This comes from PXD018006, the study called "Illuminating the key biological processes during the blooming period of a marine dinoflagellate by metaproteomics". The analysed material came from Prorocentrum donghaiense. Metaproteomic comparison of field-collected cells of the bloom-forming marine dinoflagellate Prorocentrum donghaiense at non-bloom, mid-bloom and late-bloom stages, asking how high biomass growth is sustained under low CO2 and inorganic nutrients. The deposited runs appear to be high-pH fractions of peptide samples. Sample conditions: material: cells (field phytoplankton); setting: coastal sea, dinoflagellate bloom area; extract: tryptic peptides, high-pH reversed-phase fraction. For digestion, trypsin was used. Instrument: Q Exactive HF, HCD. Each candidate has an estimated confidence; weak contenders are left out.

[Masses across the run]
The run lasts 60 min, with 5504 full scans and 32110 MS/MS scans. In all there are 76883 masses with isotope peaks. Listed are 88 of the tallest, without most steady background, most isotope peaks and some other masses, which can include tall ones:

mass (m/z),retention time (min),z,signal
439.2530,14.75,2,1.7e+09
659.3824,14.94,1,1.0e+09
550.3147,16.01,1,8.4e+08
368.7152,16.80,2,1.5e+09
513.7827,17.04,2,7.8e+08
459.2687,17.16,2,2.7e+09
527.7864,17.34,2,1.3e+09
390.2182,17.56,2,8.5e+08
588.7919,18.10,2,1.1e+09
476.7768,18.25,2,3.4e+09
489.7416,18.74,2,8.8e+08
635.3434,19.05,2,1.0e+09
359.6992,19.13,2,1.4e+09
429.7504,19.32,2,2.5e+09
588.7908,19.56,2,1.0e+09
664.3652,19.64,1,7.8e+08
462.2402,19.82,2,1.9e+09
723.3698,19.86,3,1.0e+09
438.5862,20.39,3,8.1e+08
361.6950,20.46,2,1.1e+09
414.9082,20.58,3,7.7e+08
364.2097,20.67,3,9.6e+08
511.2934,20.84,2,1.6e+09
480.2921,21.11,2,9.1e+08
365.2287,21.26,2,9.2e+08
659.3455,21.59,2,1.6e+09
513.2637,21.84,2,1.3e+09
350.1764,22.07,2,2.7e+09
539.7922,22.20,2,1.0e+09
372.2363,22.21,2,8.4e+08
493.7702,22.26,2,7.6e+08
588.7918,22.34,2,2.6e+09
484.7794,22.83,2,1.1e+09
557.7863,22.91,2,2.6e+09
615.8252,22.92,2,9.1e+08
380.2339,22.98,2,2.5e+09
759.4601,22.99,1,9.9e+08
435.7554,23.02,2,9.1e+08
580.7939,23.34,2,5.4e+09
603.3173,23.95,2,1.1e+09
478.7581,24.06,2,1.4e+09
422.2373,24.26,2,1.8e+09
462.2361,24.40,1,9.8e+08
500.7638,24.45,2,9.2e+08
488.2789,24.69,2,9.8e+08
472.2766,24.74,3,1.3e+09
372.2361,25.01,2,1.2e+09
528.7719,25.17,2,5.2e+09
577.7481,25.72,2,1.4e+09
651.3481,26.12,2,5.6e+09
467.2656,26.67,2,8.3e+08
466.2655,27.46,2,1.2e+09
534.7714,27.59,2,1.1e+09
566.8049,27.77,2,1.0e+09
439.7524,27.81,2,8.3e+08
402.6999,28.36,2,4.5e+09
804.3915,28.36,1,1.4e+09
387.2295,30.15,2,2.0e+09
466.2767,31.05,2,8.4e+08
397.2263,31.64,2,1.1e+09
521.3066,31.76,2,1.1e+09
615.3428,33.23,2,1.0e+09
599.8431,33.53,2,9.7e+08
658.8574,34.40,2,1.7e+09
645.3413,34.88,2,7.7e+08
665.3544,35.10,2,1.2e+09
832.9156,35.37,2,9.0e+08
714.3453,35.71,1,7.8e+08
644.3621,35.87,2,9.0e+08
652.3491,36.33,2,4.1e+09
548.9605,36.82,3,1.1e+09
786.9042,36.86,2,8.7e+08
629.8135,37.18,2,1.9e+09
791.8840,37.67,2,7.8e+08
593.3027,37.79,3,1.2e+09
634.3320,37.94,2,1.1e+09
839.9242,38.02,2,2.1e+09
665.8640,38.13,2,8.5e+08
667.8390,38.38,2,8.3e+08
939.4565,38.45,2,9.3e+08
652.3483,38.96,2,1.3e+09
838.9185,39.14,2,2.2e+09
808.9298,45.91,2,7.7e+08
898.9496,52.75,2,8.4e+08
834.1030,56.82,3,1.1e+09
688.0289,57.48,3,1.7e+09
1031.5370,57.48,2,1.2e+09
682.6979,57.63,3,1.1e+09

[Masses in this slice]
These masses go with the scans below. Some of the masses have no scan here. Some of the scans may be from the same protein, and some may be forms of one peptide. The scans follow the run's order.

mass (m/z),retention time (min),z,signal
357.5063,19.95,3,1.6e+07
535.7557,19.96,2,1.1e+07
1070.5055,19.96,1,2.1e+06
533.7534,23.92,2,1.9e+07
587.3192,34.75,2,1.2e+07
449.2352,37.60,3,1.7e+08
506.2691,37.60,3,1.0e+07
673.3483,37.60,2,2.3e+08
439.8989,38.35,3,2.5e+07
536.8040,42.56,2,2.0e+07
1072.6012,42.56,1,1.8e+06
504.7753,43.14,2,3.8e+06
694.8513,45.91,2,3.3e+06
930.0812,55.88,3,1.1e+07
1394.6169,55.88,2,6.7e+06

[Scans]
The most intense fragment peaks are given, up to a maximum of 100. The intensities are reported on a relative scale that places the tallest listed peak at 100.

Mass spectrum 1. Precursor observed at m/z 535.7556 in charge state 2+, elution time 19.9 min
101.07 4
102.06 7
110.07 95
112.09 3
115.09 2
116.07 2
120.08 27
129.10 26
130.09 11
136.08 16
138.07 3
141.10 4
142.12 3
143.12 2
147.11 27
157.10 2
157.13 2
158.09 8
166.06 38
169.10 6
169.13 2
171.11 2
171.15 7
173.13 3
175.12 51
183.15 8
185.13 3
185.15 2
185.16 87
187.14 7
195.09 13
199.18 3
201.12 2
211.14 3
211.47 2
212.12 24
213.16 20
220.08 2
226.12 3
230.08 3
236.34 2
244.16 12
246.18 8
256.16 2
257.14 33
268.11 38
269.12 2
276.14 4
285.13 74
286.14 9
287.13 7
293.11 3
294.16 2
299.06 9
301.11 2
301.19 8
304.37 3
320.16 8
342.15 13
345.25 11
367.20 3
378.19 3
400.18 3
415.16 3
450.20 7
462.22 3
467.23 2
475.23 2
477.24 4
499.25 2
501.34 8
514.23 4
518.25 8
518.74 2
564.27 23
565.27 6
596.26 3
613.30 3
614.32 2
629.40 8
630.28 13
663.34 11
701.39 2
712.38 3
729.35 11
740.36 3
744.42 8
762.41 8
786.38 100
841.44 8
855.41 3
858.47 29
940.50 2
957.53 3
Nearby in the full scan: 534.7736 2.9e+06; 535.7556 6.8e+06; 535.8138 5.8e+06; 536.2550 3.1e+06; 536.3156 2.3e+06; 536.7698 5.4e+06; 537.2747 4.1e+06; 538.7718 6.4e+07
Shortlist: {"FHGVYYER": "secure"}
Protein: Protein kinase domain-containing protein (PCOR1329_LOCUS54399, A0ABN9V3S5, Prorocentrum cordatum)
Peak labels: 175.12 [y(1)], 467.23 [y(3)], 630.28 [y(4)], 729.35 [y(5)], 786.38 [y(6)], 462.22 [y(7)++], 285.13 [b(2)], 342.15 [b(3)], 158.09 [y(1)-NH3], 287.13 [y(2)-NH3], 450.20 [y(3)-NH3], 257.14 [a(2)], 129.10 [internal GV-CO], 157.10 [internal GV], 195.09 [internal HG], 293.11 [internal YE], 294.16 [internal HGV], 320.16 [internal GVY], 102.06 [immonium E], 110.07 [immonium H], 112.09 [immonium R-NH3], 120.08 [immonium F], 136.08 [immonium Y]

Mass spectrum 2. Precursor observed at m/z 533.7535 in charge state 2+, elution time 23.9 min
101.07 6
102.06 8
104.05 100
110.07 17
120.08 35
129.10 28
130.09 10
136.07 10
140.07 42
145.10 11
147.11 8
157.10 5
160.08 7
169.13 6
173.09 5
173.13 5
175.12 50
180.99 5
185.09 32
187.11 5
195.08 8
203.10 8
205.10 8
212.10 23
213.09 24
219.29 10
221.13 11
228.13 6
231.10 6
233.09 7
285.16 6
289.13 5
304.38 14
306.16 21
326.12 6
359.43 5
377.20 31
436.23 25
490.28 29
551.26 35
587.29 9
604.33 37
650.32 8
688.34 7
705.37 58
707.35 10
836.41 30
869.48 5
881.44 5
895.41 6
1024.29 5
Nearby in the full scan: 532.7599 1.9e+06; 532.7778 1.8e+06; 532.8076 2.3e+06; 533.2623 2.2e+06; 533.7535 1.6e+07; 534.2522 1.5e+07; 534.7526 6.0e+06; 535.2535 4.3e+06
Shortlist: {"ETMTNLAMR": "secure"}
Protein: Elongation factor Tu, chloroplastic (PCOR1329_LOCUS81387, A0ABN9Y077, Prorocentrum cordatum)
Peak labels: 175.12 [y(1)], 306.16 [y(2)], 377.20 [y(3)], 490.28 [y(4)], 604.33 [y(5)], 705.37 [y(6)], 836.41 [y(7)], 231.10 [b(2)], 289.13 [y(2)-NH3], 587.29 [y(5)-NH3], 688.34 [y(6)-NH3], 213.09 [b(2)-H2O], 102.06 [a(1)], 203.10 [a(2)], 205.10 [internal TM-CO], 228.13 [internal NL], 233.09 [internal TM], 104.05 [immonium M]

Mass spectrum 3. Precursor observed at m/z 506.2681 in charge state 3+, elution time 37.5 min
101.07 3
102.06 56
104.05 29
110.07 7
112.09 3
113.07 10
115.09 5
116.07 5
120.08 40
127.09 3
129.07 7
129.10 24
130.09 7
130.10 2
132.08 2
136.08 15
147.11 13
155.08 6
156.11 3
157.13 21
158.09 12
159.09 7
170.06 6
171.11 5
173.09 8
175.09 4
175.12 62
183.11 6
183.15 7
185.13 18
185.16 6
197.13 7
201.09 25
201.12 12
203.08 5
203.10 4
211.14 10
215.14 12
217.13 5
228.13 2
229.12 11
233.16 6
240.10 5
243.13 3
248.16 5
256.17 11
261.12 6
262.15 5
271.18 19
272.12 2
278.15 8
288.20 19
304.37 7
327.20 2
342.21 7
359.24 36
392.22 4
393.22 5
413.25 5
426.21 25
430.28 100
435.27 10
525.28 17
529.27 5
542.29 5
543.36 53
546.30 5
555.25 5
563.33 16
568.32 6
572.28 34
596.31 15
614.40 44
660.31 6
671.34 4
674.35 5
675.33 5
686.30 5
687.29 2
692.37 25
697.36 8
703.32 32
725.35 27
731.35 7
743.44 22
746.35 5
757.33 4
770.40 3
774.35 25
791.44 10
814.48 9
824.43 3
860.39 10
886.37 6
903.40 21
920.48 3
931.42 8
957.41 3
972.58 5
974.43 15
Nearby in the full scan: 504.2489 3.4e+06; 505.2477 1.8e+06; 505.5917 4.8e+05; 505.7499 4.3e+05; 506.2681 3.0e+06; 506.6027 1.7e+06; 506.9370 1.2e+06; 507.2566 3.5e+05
Shortlist: {"K[+43.0058]RDEMAEALAALR": "uncertain", "[+43.0058]-KRDEMAEALAALR": "outside chance"}
The peaks do not settle the modification site.
Protein: 60S ribosomal protein L36 (PCOR1329_LOCUS79113, A0ABN9XRC4, Prorocentrum cordatum)
Peak labels (top candidate): 175.12 [y(1)], 288.20 [y(2)], 359.24 [y(3)], 430.28 [y(4)], 543.36 [y(5)], 614.40 [y(6)], 743.44 [y(7)], 814.48 [y(8)], 572.28 [b(4)], 703.32 [b(5)], 774.35 [b(6)], 903.40 [b(7)], 974.43 [b(8)], 158.09 [y(1)-NH3], 271.18 [y(2)-NH3], 342.21 [y(3)-NH3], 413.25 [y(4)-NH3], 529.27 [y(10)-NH3++], 426.21 [b(3)-NH3], 555.25 [b(4)-NH3], 686.30 [b(5)-NH3], 757.33 [b(6)-NH3], 886.37 [b(7)-NH3], 957.41 [b(8)-NH3], 746.35 [a(6)], 157.13 [internal AL-CO], 173.09 [internal AE-CO], 175.09 [internal MA-CO], 185.13 [internal AL], 201.09 [internal AE], 203.08 [internal MA], 256.17 [internal ALA], 272.12 [internal AEA], 327.20 [internal ALAA], 102.06 [immonium E], 104.05 [immonium M], 112.09 [immonium R-NH3]

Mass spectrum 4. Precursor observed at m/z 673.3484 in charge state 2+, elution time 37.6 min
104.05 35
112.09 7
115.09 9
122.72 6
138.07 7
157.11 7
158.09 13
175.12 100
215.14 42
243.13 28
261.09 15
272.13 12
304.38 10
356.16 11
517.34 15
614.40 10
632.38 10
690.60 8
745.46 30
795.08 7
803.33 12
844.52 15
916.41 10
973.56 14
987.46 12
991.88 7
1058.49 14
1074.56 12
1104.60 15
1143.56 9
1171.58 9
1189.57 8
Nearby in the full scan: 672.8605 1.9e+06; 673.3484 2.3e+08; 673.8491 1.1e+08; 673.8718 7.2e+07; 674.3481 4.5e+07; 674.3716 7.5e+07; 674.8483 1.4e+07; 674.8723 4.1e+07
Shortlist: {"RDEMAEALAALR": "secure"}
Protein: 60S ribosomal protein L36 (PCOR1329_LOCUS79113, A0ABN9XRC4, Prorocentrum cordatum)
Peak labels: 175.12 [y(1)], 614.40 [y(6)], 1074.56 [y(10)], 1189.57 [y(11)], 272.13 [b(2)], 803.33 [b(7)], 916.41 [b(8)], 987.46 [b(9)], 1058.49 [b(10)], 1171.58 [b(11)], 157.11 [y(1)-H2O], 158.09 [y(1)-NH3], 261.09 [internal EM], 104.05 [immonium M], 112.09 [immonium R-NH3]

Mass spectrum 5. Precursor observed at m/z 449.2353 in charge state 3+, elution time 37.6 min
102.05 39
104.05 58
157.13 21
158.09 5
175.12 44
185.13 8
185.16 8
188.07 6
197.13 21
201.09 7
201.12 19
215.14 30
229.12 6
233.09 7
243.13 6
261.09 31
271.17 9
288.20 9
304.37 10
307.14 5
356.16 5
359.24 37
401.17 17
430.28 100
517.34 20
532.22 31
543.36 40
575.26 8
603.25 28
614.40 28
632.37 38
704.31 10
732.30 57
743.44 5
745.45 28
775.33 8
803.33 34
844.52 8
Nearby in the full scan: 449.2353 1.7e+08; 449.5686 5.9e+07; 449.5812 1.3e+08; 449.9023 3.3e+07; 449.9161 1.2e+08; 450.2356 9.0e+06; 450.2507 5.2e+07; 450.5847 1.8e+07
The same neutral mass as scan 4, at another charge and at about the same time. The peaks in common include scan 4's b(7), y(1) and y(6).
Shortlist: {"RDEMAEALAALR": "secure"}
Protein: 60S ribosomal protein L36 (PCOR1329_LOCUS79113, A0ABN9XRC4, Prorocentrum cordatum)
Peak labels: 175.12 [y(1)], 288.20 [y(2)], 359.24 [y(3)], 430.28 [y(4)], 543.36 [y(5)], 614.40 [y(6)], 743.44 [y(7)], 401.17 [b(3)], 532.22 [b(4)], 603.25 [b(5)], 732.30 [b(6)], 803.33 [b(7)], 158.09 [y(1)-NH3], 271.17 [y(2)-NH3], 575.26 [a(5)], 704.31 [a(6)], 775.33 [a(7)], 157.13 [internal AL-CO], 185.13 [internal AL], 201.09 [internal AE], 233.09 [internal EM-CO], 261.09 [internal EM], 102.05 [immonium E], 104.05 [immonium M]

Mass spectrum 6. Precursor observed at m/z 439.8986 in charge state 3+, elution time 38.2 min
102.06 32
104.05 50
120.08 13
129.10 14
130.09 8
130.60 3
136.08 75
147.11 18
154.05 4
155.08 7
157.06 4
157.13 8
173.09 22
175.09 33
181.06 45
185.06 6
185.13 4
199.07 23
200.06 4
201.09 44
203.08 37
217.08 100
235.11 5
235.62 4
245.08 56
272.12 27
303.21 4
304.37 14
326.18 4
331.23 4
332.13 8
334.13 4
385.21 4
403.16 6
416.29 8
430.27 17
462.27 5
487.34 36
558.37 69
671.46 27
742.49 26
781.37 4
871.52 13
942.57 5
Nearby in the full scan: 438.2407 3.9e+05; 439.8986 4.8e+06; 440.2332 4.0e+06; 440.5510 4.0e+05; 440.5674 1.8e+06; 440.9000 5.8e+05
Shortlist: {"DEMAEALAALRK": "secure"}
Protein: 60S ribosomal protein L36 (PCOR1329_LOCUS79113, A0ABN9XRC4, Prorocentrum cordatum)
Peak labels: 147.11 [y(1)], 303.21 [y(2)], 416.29 [y(3)], 487.34 [y(4)], 558.37 [y(5)], 671.46 [y(6)], 742.49 [y(7)], 871.52 [y(8)], 942.57 [y(9)], 245.08 [b(2)], 129.10 [y(1)-H2O], 130.09 [y(1)-NH3], 217.08 [a(2)], 157.13 [internal AL-CO], 173.09 [internal AE-CO], 175.09 [internal MA-CO], 185.13 [internal AL], 201.09 [internal AE], 203.08 [internal MA], 272.12 [internal AEA], 332.13 [internal EMA], 385.21 [internal AEAL], 403.16 [internal MAEA], 102.06 [immonium E], 104.05 [immonium M]

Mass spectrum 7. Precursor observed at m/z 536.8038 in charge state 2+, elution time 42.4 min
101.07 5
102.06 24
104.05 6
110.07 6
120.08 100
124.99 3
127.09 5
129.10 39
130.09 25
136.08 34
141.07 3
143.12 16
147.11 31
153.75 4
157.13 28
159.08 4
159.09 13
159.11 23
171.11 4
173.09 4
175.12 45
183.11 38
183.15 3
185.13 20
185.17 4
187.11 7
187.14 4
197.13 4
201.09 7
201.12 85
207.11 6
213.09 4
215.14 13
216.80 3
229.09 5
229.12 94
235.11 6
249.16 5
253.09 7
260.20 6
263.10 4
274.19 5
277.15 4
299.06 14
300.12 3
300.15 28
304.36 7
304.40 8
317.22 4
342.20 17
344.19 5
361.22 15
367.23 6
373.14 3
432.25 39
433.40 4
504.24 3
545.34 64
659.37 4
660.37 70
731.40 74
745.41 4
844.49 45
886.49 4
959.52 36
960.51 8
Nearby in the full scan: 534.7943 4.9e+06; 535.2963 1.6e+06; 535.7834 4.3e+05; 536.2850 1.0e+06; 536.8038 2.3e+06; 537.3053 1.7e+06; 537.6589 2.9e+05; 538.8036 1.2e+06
Shortlist: {"LDLADLASVR": "secure"}
Protein: Protochlorophyllide reductase (PCOR1329_LOCUS4312, A0ABN9PUJ9, Prorocentrum cordatum)
Peak labels: 175.12 [y(1)], 274.19 [y(2)], 361.22 [y(3)], 432.25 [y(4)], 545.34 [y(5)], 660.37 [y(6)], 731.40 [y(7)], 844.49 [y(8)], 959.52 [y(9)], 229.12 [b(2)], 342.20 [b(3)], 201.12 [a(2)], 141.07 [internal AS-H2O], 157.13 [internal LA-CO], 159.08 [internal AS], 159.11 [internal SV-CO], 185.13 [internal LA], 187.11 [internal SV], 300.15 [internal DLA]

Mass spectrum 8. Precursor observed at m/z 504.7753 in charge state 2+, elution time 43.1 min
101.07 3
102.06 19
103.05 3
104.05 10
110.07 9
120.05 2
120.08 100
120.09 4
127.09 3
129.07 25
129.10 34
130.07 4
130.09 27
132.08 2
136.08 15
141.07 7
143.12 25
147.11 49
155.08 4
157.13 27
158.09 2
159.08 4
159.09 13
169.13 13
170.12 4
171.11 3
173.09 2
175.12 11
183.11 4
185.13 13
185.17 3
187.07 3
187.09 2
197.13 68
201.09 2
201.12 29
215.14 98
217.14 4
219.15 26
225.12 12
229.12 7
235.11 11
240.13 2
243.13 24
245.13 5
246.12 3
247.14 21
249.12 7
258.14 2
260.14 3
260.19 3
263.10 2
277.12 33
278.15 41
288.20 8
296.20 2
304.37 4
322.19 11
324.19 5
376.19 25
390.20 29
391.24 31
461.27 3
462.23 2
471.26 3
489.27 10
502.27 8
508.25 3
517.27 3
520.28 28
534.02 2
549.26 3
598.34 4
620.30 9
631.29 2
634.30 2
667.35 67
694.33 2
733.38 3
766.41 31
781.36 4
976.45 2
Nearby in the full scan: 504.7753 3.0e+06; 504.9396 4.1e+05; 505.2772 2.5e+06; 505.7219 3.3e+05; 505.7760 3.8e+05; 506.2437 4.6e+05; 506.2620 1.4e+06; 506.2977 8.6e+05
Shortlist: {"EIVFELMK": "secure"}
Protein: Uncharacterized protein (PCOR1329_LOCUS21533, A0ABN9RKB8, Prorocentrum cordatum)
Peak labels: 147.11 [y(1)], 278.15 [y(2)], 391.24 [y(3)], 520.28 [y(4)], 667.35 [y(5)], 766.41 [y(6)], 243.13 [b(2)], 489.27 [b(4)], 129.10 [y(1)-H2O], 130.09 [y(1)-NH3], 260.14 [y(2)-H2O], 502.27 [y(4)-H2O], 225.12 [b(2)-H2O], 324.19 [b(3)-H2O], 471.26 [b(4)-H2O], 102.06 [a(1)], 215.14 [a(2)], 217.14 [internal LM-CO], 219.15 [internal VF-CO], 245.13 [internal LM], 247.14 [internal VF], 249.12 [internal FE-CO], 277.12 [internal FE], 376.19 [internal VFE], 390.20 [internal FEL], 104.05 [immonium M], 120.08 [immonium F]

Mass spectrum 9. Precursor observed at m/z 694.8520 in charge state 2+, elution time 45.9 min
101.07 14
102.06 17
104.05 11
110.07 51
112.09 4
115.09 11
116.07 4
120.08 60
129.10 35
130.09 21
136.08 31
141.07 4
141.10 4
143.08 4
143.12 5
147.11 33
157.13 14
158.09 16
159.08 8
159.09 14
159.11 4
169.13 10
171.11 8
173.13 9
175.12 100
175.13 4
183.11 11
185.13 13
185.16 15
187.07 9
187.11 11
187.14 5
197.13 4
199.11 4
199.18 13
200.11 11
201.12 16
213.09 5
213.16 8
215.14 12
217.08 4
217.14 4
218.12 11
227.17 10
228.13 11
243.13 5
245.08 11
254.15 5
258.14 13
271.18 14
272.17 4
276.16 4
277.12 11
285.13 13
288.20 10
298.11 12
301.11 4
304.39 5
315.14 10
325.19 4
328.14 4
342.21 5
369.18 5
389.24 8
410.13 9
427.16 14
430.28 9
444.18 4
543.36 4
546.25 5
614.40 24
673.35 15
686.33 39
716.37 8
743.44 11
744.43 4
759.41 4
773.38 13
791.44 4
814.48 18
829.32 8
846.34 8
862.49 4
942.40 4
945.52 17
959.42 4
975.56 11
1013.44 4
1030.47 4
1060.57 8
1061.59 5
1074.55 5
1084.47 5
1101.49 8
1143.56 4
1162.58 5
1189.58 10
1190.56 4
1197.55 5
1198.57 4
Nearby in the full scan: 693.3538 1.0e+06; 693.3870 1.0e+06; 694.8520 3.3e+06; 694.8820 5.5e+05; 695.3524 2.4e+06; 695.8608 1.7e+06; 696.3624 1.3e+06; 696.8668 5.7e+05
Relative to scan 5, this peptide measures about 43.01 Da heavier. The peaks in common include scan 5's y(1), y(2), y(4), y(5), y(6) and y(7). Shifted by that mass: that scan's b(3) to 444.18, b(7) to 846.34.
Shortlist: {"[+43.0058]-RDEMAEALAALR": "probable"}
Protein: 60S ribosomal protein L36 (PCOR1329_LOCUS79113, A0ABN9XRC4, Prorocentrum cordatum)
Peak labels: 175.12 [y(1)], 288.20 [y(2)], 430.28 [y(4)], 543.36 [y(5)], 614.40 [y(6)], 743.44 [y(7)], 814.48 [y(8)], 945.52 [y(9)], 1074.55 [y(10)], 1189.58 [y(11)], 200.11 [b(1)], 315.14 [b(2)], 444.18 [b(3)], 846.34 [b(7)], 959.42 [b(8)], 1030.47 [b(9)], 1101.49 [b(10)], 158.09 [y(1)-NH3], 271.18 [y(2)-NH3], 342.21 [y(3)-NH3], 298.11 [b(2)-NH3], 427.16 [b(3)-NH3], 829.32 [b(7)-NH3], 942.40 [b(8)-NH3], 1013.44 [b(9)-NH3], 1084.47 [b(10)-NH3], 1197.55 [b(11)-NH3], 686.33 [precursor-NH3++], 102.06 [immonium E], 104.05 [immonium M], 112.09 [immonium R-NH3]

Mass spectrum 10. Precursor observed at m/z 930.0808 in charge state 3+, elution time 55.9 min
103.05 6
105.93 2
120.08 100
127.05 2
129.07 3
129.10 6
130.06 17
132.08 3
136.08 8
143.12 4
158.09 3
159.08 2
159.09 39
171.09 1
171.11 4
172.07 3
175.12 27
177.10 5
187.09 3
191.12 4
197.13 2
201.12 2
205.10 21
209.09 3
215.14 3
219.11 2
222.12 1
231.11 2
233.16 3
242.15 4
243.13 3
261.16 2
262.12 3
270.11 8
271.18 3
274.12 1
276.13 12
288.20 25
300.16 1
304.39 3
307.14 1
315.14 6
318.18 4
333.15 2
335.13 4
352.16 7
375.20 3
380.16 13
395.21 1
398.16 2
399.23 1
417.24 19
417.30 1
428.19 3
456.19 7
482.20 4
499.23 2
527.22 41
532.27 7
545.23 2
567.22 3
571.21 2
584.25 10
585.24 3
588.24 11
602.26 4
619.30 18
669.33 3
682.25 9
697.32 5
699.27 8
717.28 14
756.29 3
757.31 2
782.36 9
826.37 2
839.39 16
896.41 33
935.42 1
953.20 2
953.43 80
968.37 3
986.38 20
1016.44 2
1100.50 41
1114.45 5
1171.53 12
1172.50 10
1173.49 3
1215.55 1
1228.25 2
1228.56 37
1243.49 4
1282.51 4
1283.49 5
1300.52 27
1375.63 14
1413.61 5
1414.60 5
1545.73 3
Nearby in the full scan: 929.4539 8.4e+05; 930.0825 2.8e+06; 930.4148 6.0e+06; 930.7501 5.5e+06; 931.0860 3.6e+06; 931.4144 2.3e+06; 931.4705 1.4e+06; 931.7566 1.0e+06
Shortlist: {"EPGNFGDPGDWAGLFGAFGGGYSDEIR": "secure"}
Protein: Uncharacterized protein (PCOR1329_LOCUS76329, A0ABN9XFN6, Prorocentrum cordatum)
Peak labels: 175.12 [y(1)], 288.20 [y(2)], 417.24 [y(3)], 532.27 [y(4)], 619.30 [y(5)], 782.36 [y(6)], 839.39 [y(7)], 896.41 [y(8)], 953.43 [y(9)], 1100.50 [y(10)], 1171.53 [y(11)], 1228.56 [y(12)], 1375.63 [y(13)], 1545.73 [y(15)], 398.16 [b(4)], 545.23 [b(5)], 717.28 [b(7)], 986.38 [b(10)], 1243.49 [b(12)], 1300.52 [b(13)], 1413.61 [b(14)], 158.09 [y(1)-NH3], 271.18 [y(2)-NH3], 399.23 [y(3)-H2O], 935.42 [y(9)-H2O], 209.09 [b(2)-H2O], 380.16 [b(4)-H2O], 527.22 [b(5)-H2O], 584.25 [b(6)-H2O], 699.27 [b(7)-H2O], 968.37 [b(10)-H2O], 1282.51 [b(13)-H2O], 1283.49 [b(13)-NH3], 129.07 [internal AG], 143.12 [internal GL-CO], 171.11 [internal GL], 172.07 [internal GN], 177.10 [internal FG-CO], 191.12 [internal AF-CO], 205.10 [internal FG], 215.14 [internal EI-CO], 219.11 [internal AF], 233.16 [internal LF-CO], 242.15 [internal AGL], 243.13 [internal EI], 261.16 [internal LF], 262.12 [internal NF], 270.11 [internal GDP], 276.13 [internal FGA], 315.14 [internal WAG], 318.18 [internal GLF], 333.15 [internal GAFG], 335.13 [internal GGGY], 375.20 [internal GLFG], 456.19 [internal PGDW], 588.24 [internal PGNFGD], 120.08 [immonium F], 136.08 [immonium Y], 159.09 [immonium W]

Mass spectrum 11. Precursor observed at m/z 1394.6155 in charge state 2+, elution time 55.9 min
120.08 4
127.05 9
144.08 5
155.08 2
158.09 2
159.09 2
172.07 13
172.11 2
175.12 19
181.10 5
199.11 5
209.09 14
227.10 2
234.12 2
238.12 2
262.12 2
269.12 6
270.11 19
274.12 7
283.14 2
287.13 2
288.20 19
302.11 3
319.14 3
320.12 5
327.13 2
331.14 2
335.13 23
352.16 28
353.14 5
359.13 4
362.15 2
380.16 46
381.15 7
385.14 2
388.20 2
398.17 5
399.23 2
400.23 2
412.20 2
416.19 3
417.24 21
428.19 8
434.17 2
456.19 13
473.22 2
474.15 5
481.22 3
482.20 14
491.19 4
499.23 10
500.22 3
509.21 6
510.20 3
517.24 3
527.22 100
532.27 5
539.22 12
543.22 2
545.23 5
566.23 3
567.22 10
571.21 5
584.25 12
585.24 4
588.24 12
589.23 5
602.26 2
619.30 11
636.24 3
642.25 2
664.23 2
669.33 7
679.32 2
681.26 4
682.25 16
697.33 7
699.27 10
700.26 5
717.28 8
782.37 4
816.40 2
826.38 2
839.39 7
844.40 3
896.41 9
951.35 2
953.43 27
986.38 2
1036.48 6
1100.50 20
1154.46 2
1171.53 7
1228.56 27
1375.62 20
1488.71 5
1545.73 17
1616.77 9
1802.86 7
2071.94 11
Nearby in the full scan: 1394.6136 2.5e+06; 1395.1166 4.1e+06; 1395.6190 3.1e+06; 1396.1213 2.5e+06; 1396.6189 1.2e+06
Same neutral mass as scan 10, at another charge and at about the same time. Shared peaks include that scan's y(7), y(8), y(9), y(10), y(11), y(12), y(13) and y(15).
Shortlist: {"EPGNFGDPGDWAGLFGAFGGGYSDEIR": "secure"}
Protein: Uncharacterized protein (PCOR1329_LOCUS76329, A0ABN9XFN6, Prorocentrum cordatum)
Peak labels: 175.12 [y(1)], 288.20 [y(2)], 417.24 [y(3)], 532.27 [y(4)], 619.30 [y(5)], 782.37 [y(6)], 839.39 [y(7)], 896.41 [y(8)], 953.43 [y(9)], 1100.50 [y(10)], 1171.53 [y(11)], 1228.56 [y(12)], 1375.62 [y(13)], 1488.71 [y(14)], 1545.73 [y(15)], 1616.77 [y(16)], 1802.86 [y(17)], 2071.94 [y(20)], 1036.48 [y(20)++], 227.10 [b(2)], 398.17 [b(4)], 545.23 [b(5)], 602.26 [b(6)], 717.28 [b(7)], 986.38 [b(10)], 158.09 [y(1)-NH3], 399.23 [y(3)-H2O], 209.09 [b(2)-H2O], 380.16 [b(4)-H2O], 527.22 [b(5)-H2O], 584.25 [b(6)-H2O], 699.27 [b(7)-H2O], 1154.46 [b(11)-H2O], 199.11 [a(2)], 517.24 [a(5)], 144.08 [internal GN-CO], 155.08 [internal PG], 172.07 [internal GN], 234.12 [internal NF-CO], 262.12 [internal NF], 269.12 [internal PGN], 270.11 [internal GDP], 274.12 [internal DW-CO], 302.11 [internal DW], 319.14 [internal GNF], 320.12 [internal FGD], 327.13 [internal GDPG], 335.13 [internal GGGY], 359.13 [internal GDW], 385.14 [internal DPGD], 416.19 [internal PGNF], 434.17 [internal NFGD], 456.19 [internal PGDW], 588.24 [internal PGNFGD], 120.08 [immonium F], 159.09 [immonium W]

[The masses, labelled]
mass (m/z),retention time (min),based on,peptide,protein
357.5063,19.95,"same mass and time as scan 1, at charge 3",FHGVYYER,Protein kinase domain-containing protein (A0ABN9V3S5)
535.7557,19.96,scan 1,FHGVYYER,Protein kinase domain-containing protein (A0ABN9V3S5)
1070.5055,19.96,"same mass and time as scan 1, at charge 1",FHGVYYER,Protein kinase domain-containing protein (A0ABN9V3S5)
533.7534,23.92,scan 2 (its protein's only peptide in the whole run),ETMTNLAMR,"Elongation factor Tu, chloroplastic (A0ABN9Y077) (rests on one peptide)"
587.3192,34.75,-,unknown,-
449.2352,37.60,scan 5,RDEMAEALAALR,60S ribosomal protein L36 (A0ABN9XRC4)
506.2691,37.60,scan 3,K[+43.0058]RDEMAEALAALR (site uncertain),60S ribosomal protein L36 (A0ABN9XRC4)
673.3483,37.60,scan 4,RDEMAEALAALR,60S ribosomal protein L36 (A0ABN9XRC4)
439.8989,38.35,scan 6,DEMAEALAALRK,60S ribosomal protein L36 (A0ABN9XRC4)
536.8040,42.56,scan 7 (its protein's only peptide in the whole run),LDLADLASVR,Protochlorophyllide reductase (A0ABN9PUJ9) (rests on one peptide)
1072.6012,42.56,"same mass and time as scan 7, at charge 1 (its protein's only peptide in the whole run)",LDLADLASVR,Protochlorophyllide reductase (A0ABN9PUJ9) (rests on one peptide)
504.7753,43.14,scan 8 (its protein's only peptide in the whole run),EIVFELMK,Uncharacterized protein (A0ABN9RKB8) (rests on one peptide)
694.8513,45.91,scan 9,[+43.0058]-RDEMAEALAALR,60S ribosomal protein L36 (A0ABN9XRC4)
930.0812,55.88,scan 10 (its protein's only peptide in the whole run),EPGNFGDPGDWAGLFGAFGGGYSDEIR,Uncharacterized protein (A0ABN9XFN6) (rests on one peptide)
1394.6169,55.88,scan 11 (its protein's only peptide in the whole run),EPGNFGDPGDWAGLFGAFGGGYSDEIR,Uncharacterized protein (A0ABN9XFN6) (rests on one peptide)

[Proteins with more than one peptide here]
- Scans 3, 4, 5, 6 and 9: 3 peptides of 60S ribosomal protein L36 (PCOR1329_LOCUS79113, A0ABN9XRC4, Prorocentrum cordatum). These scans cover residues 374-387 of its 447 residues.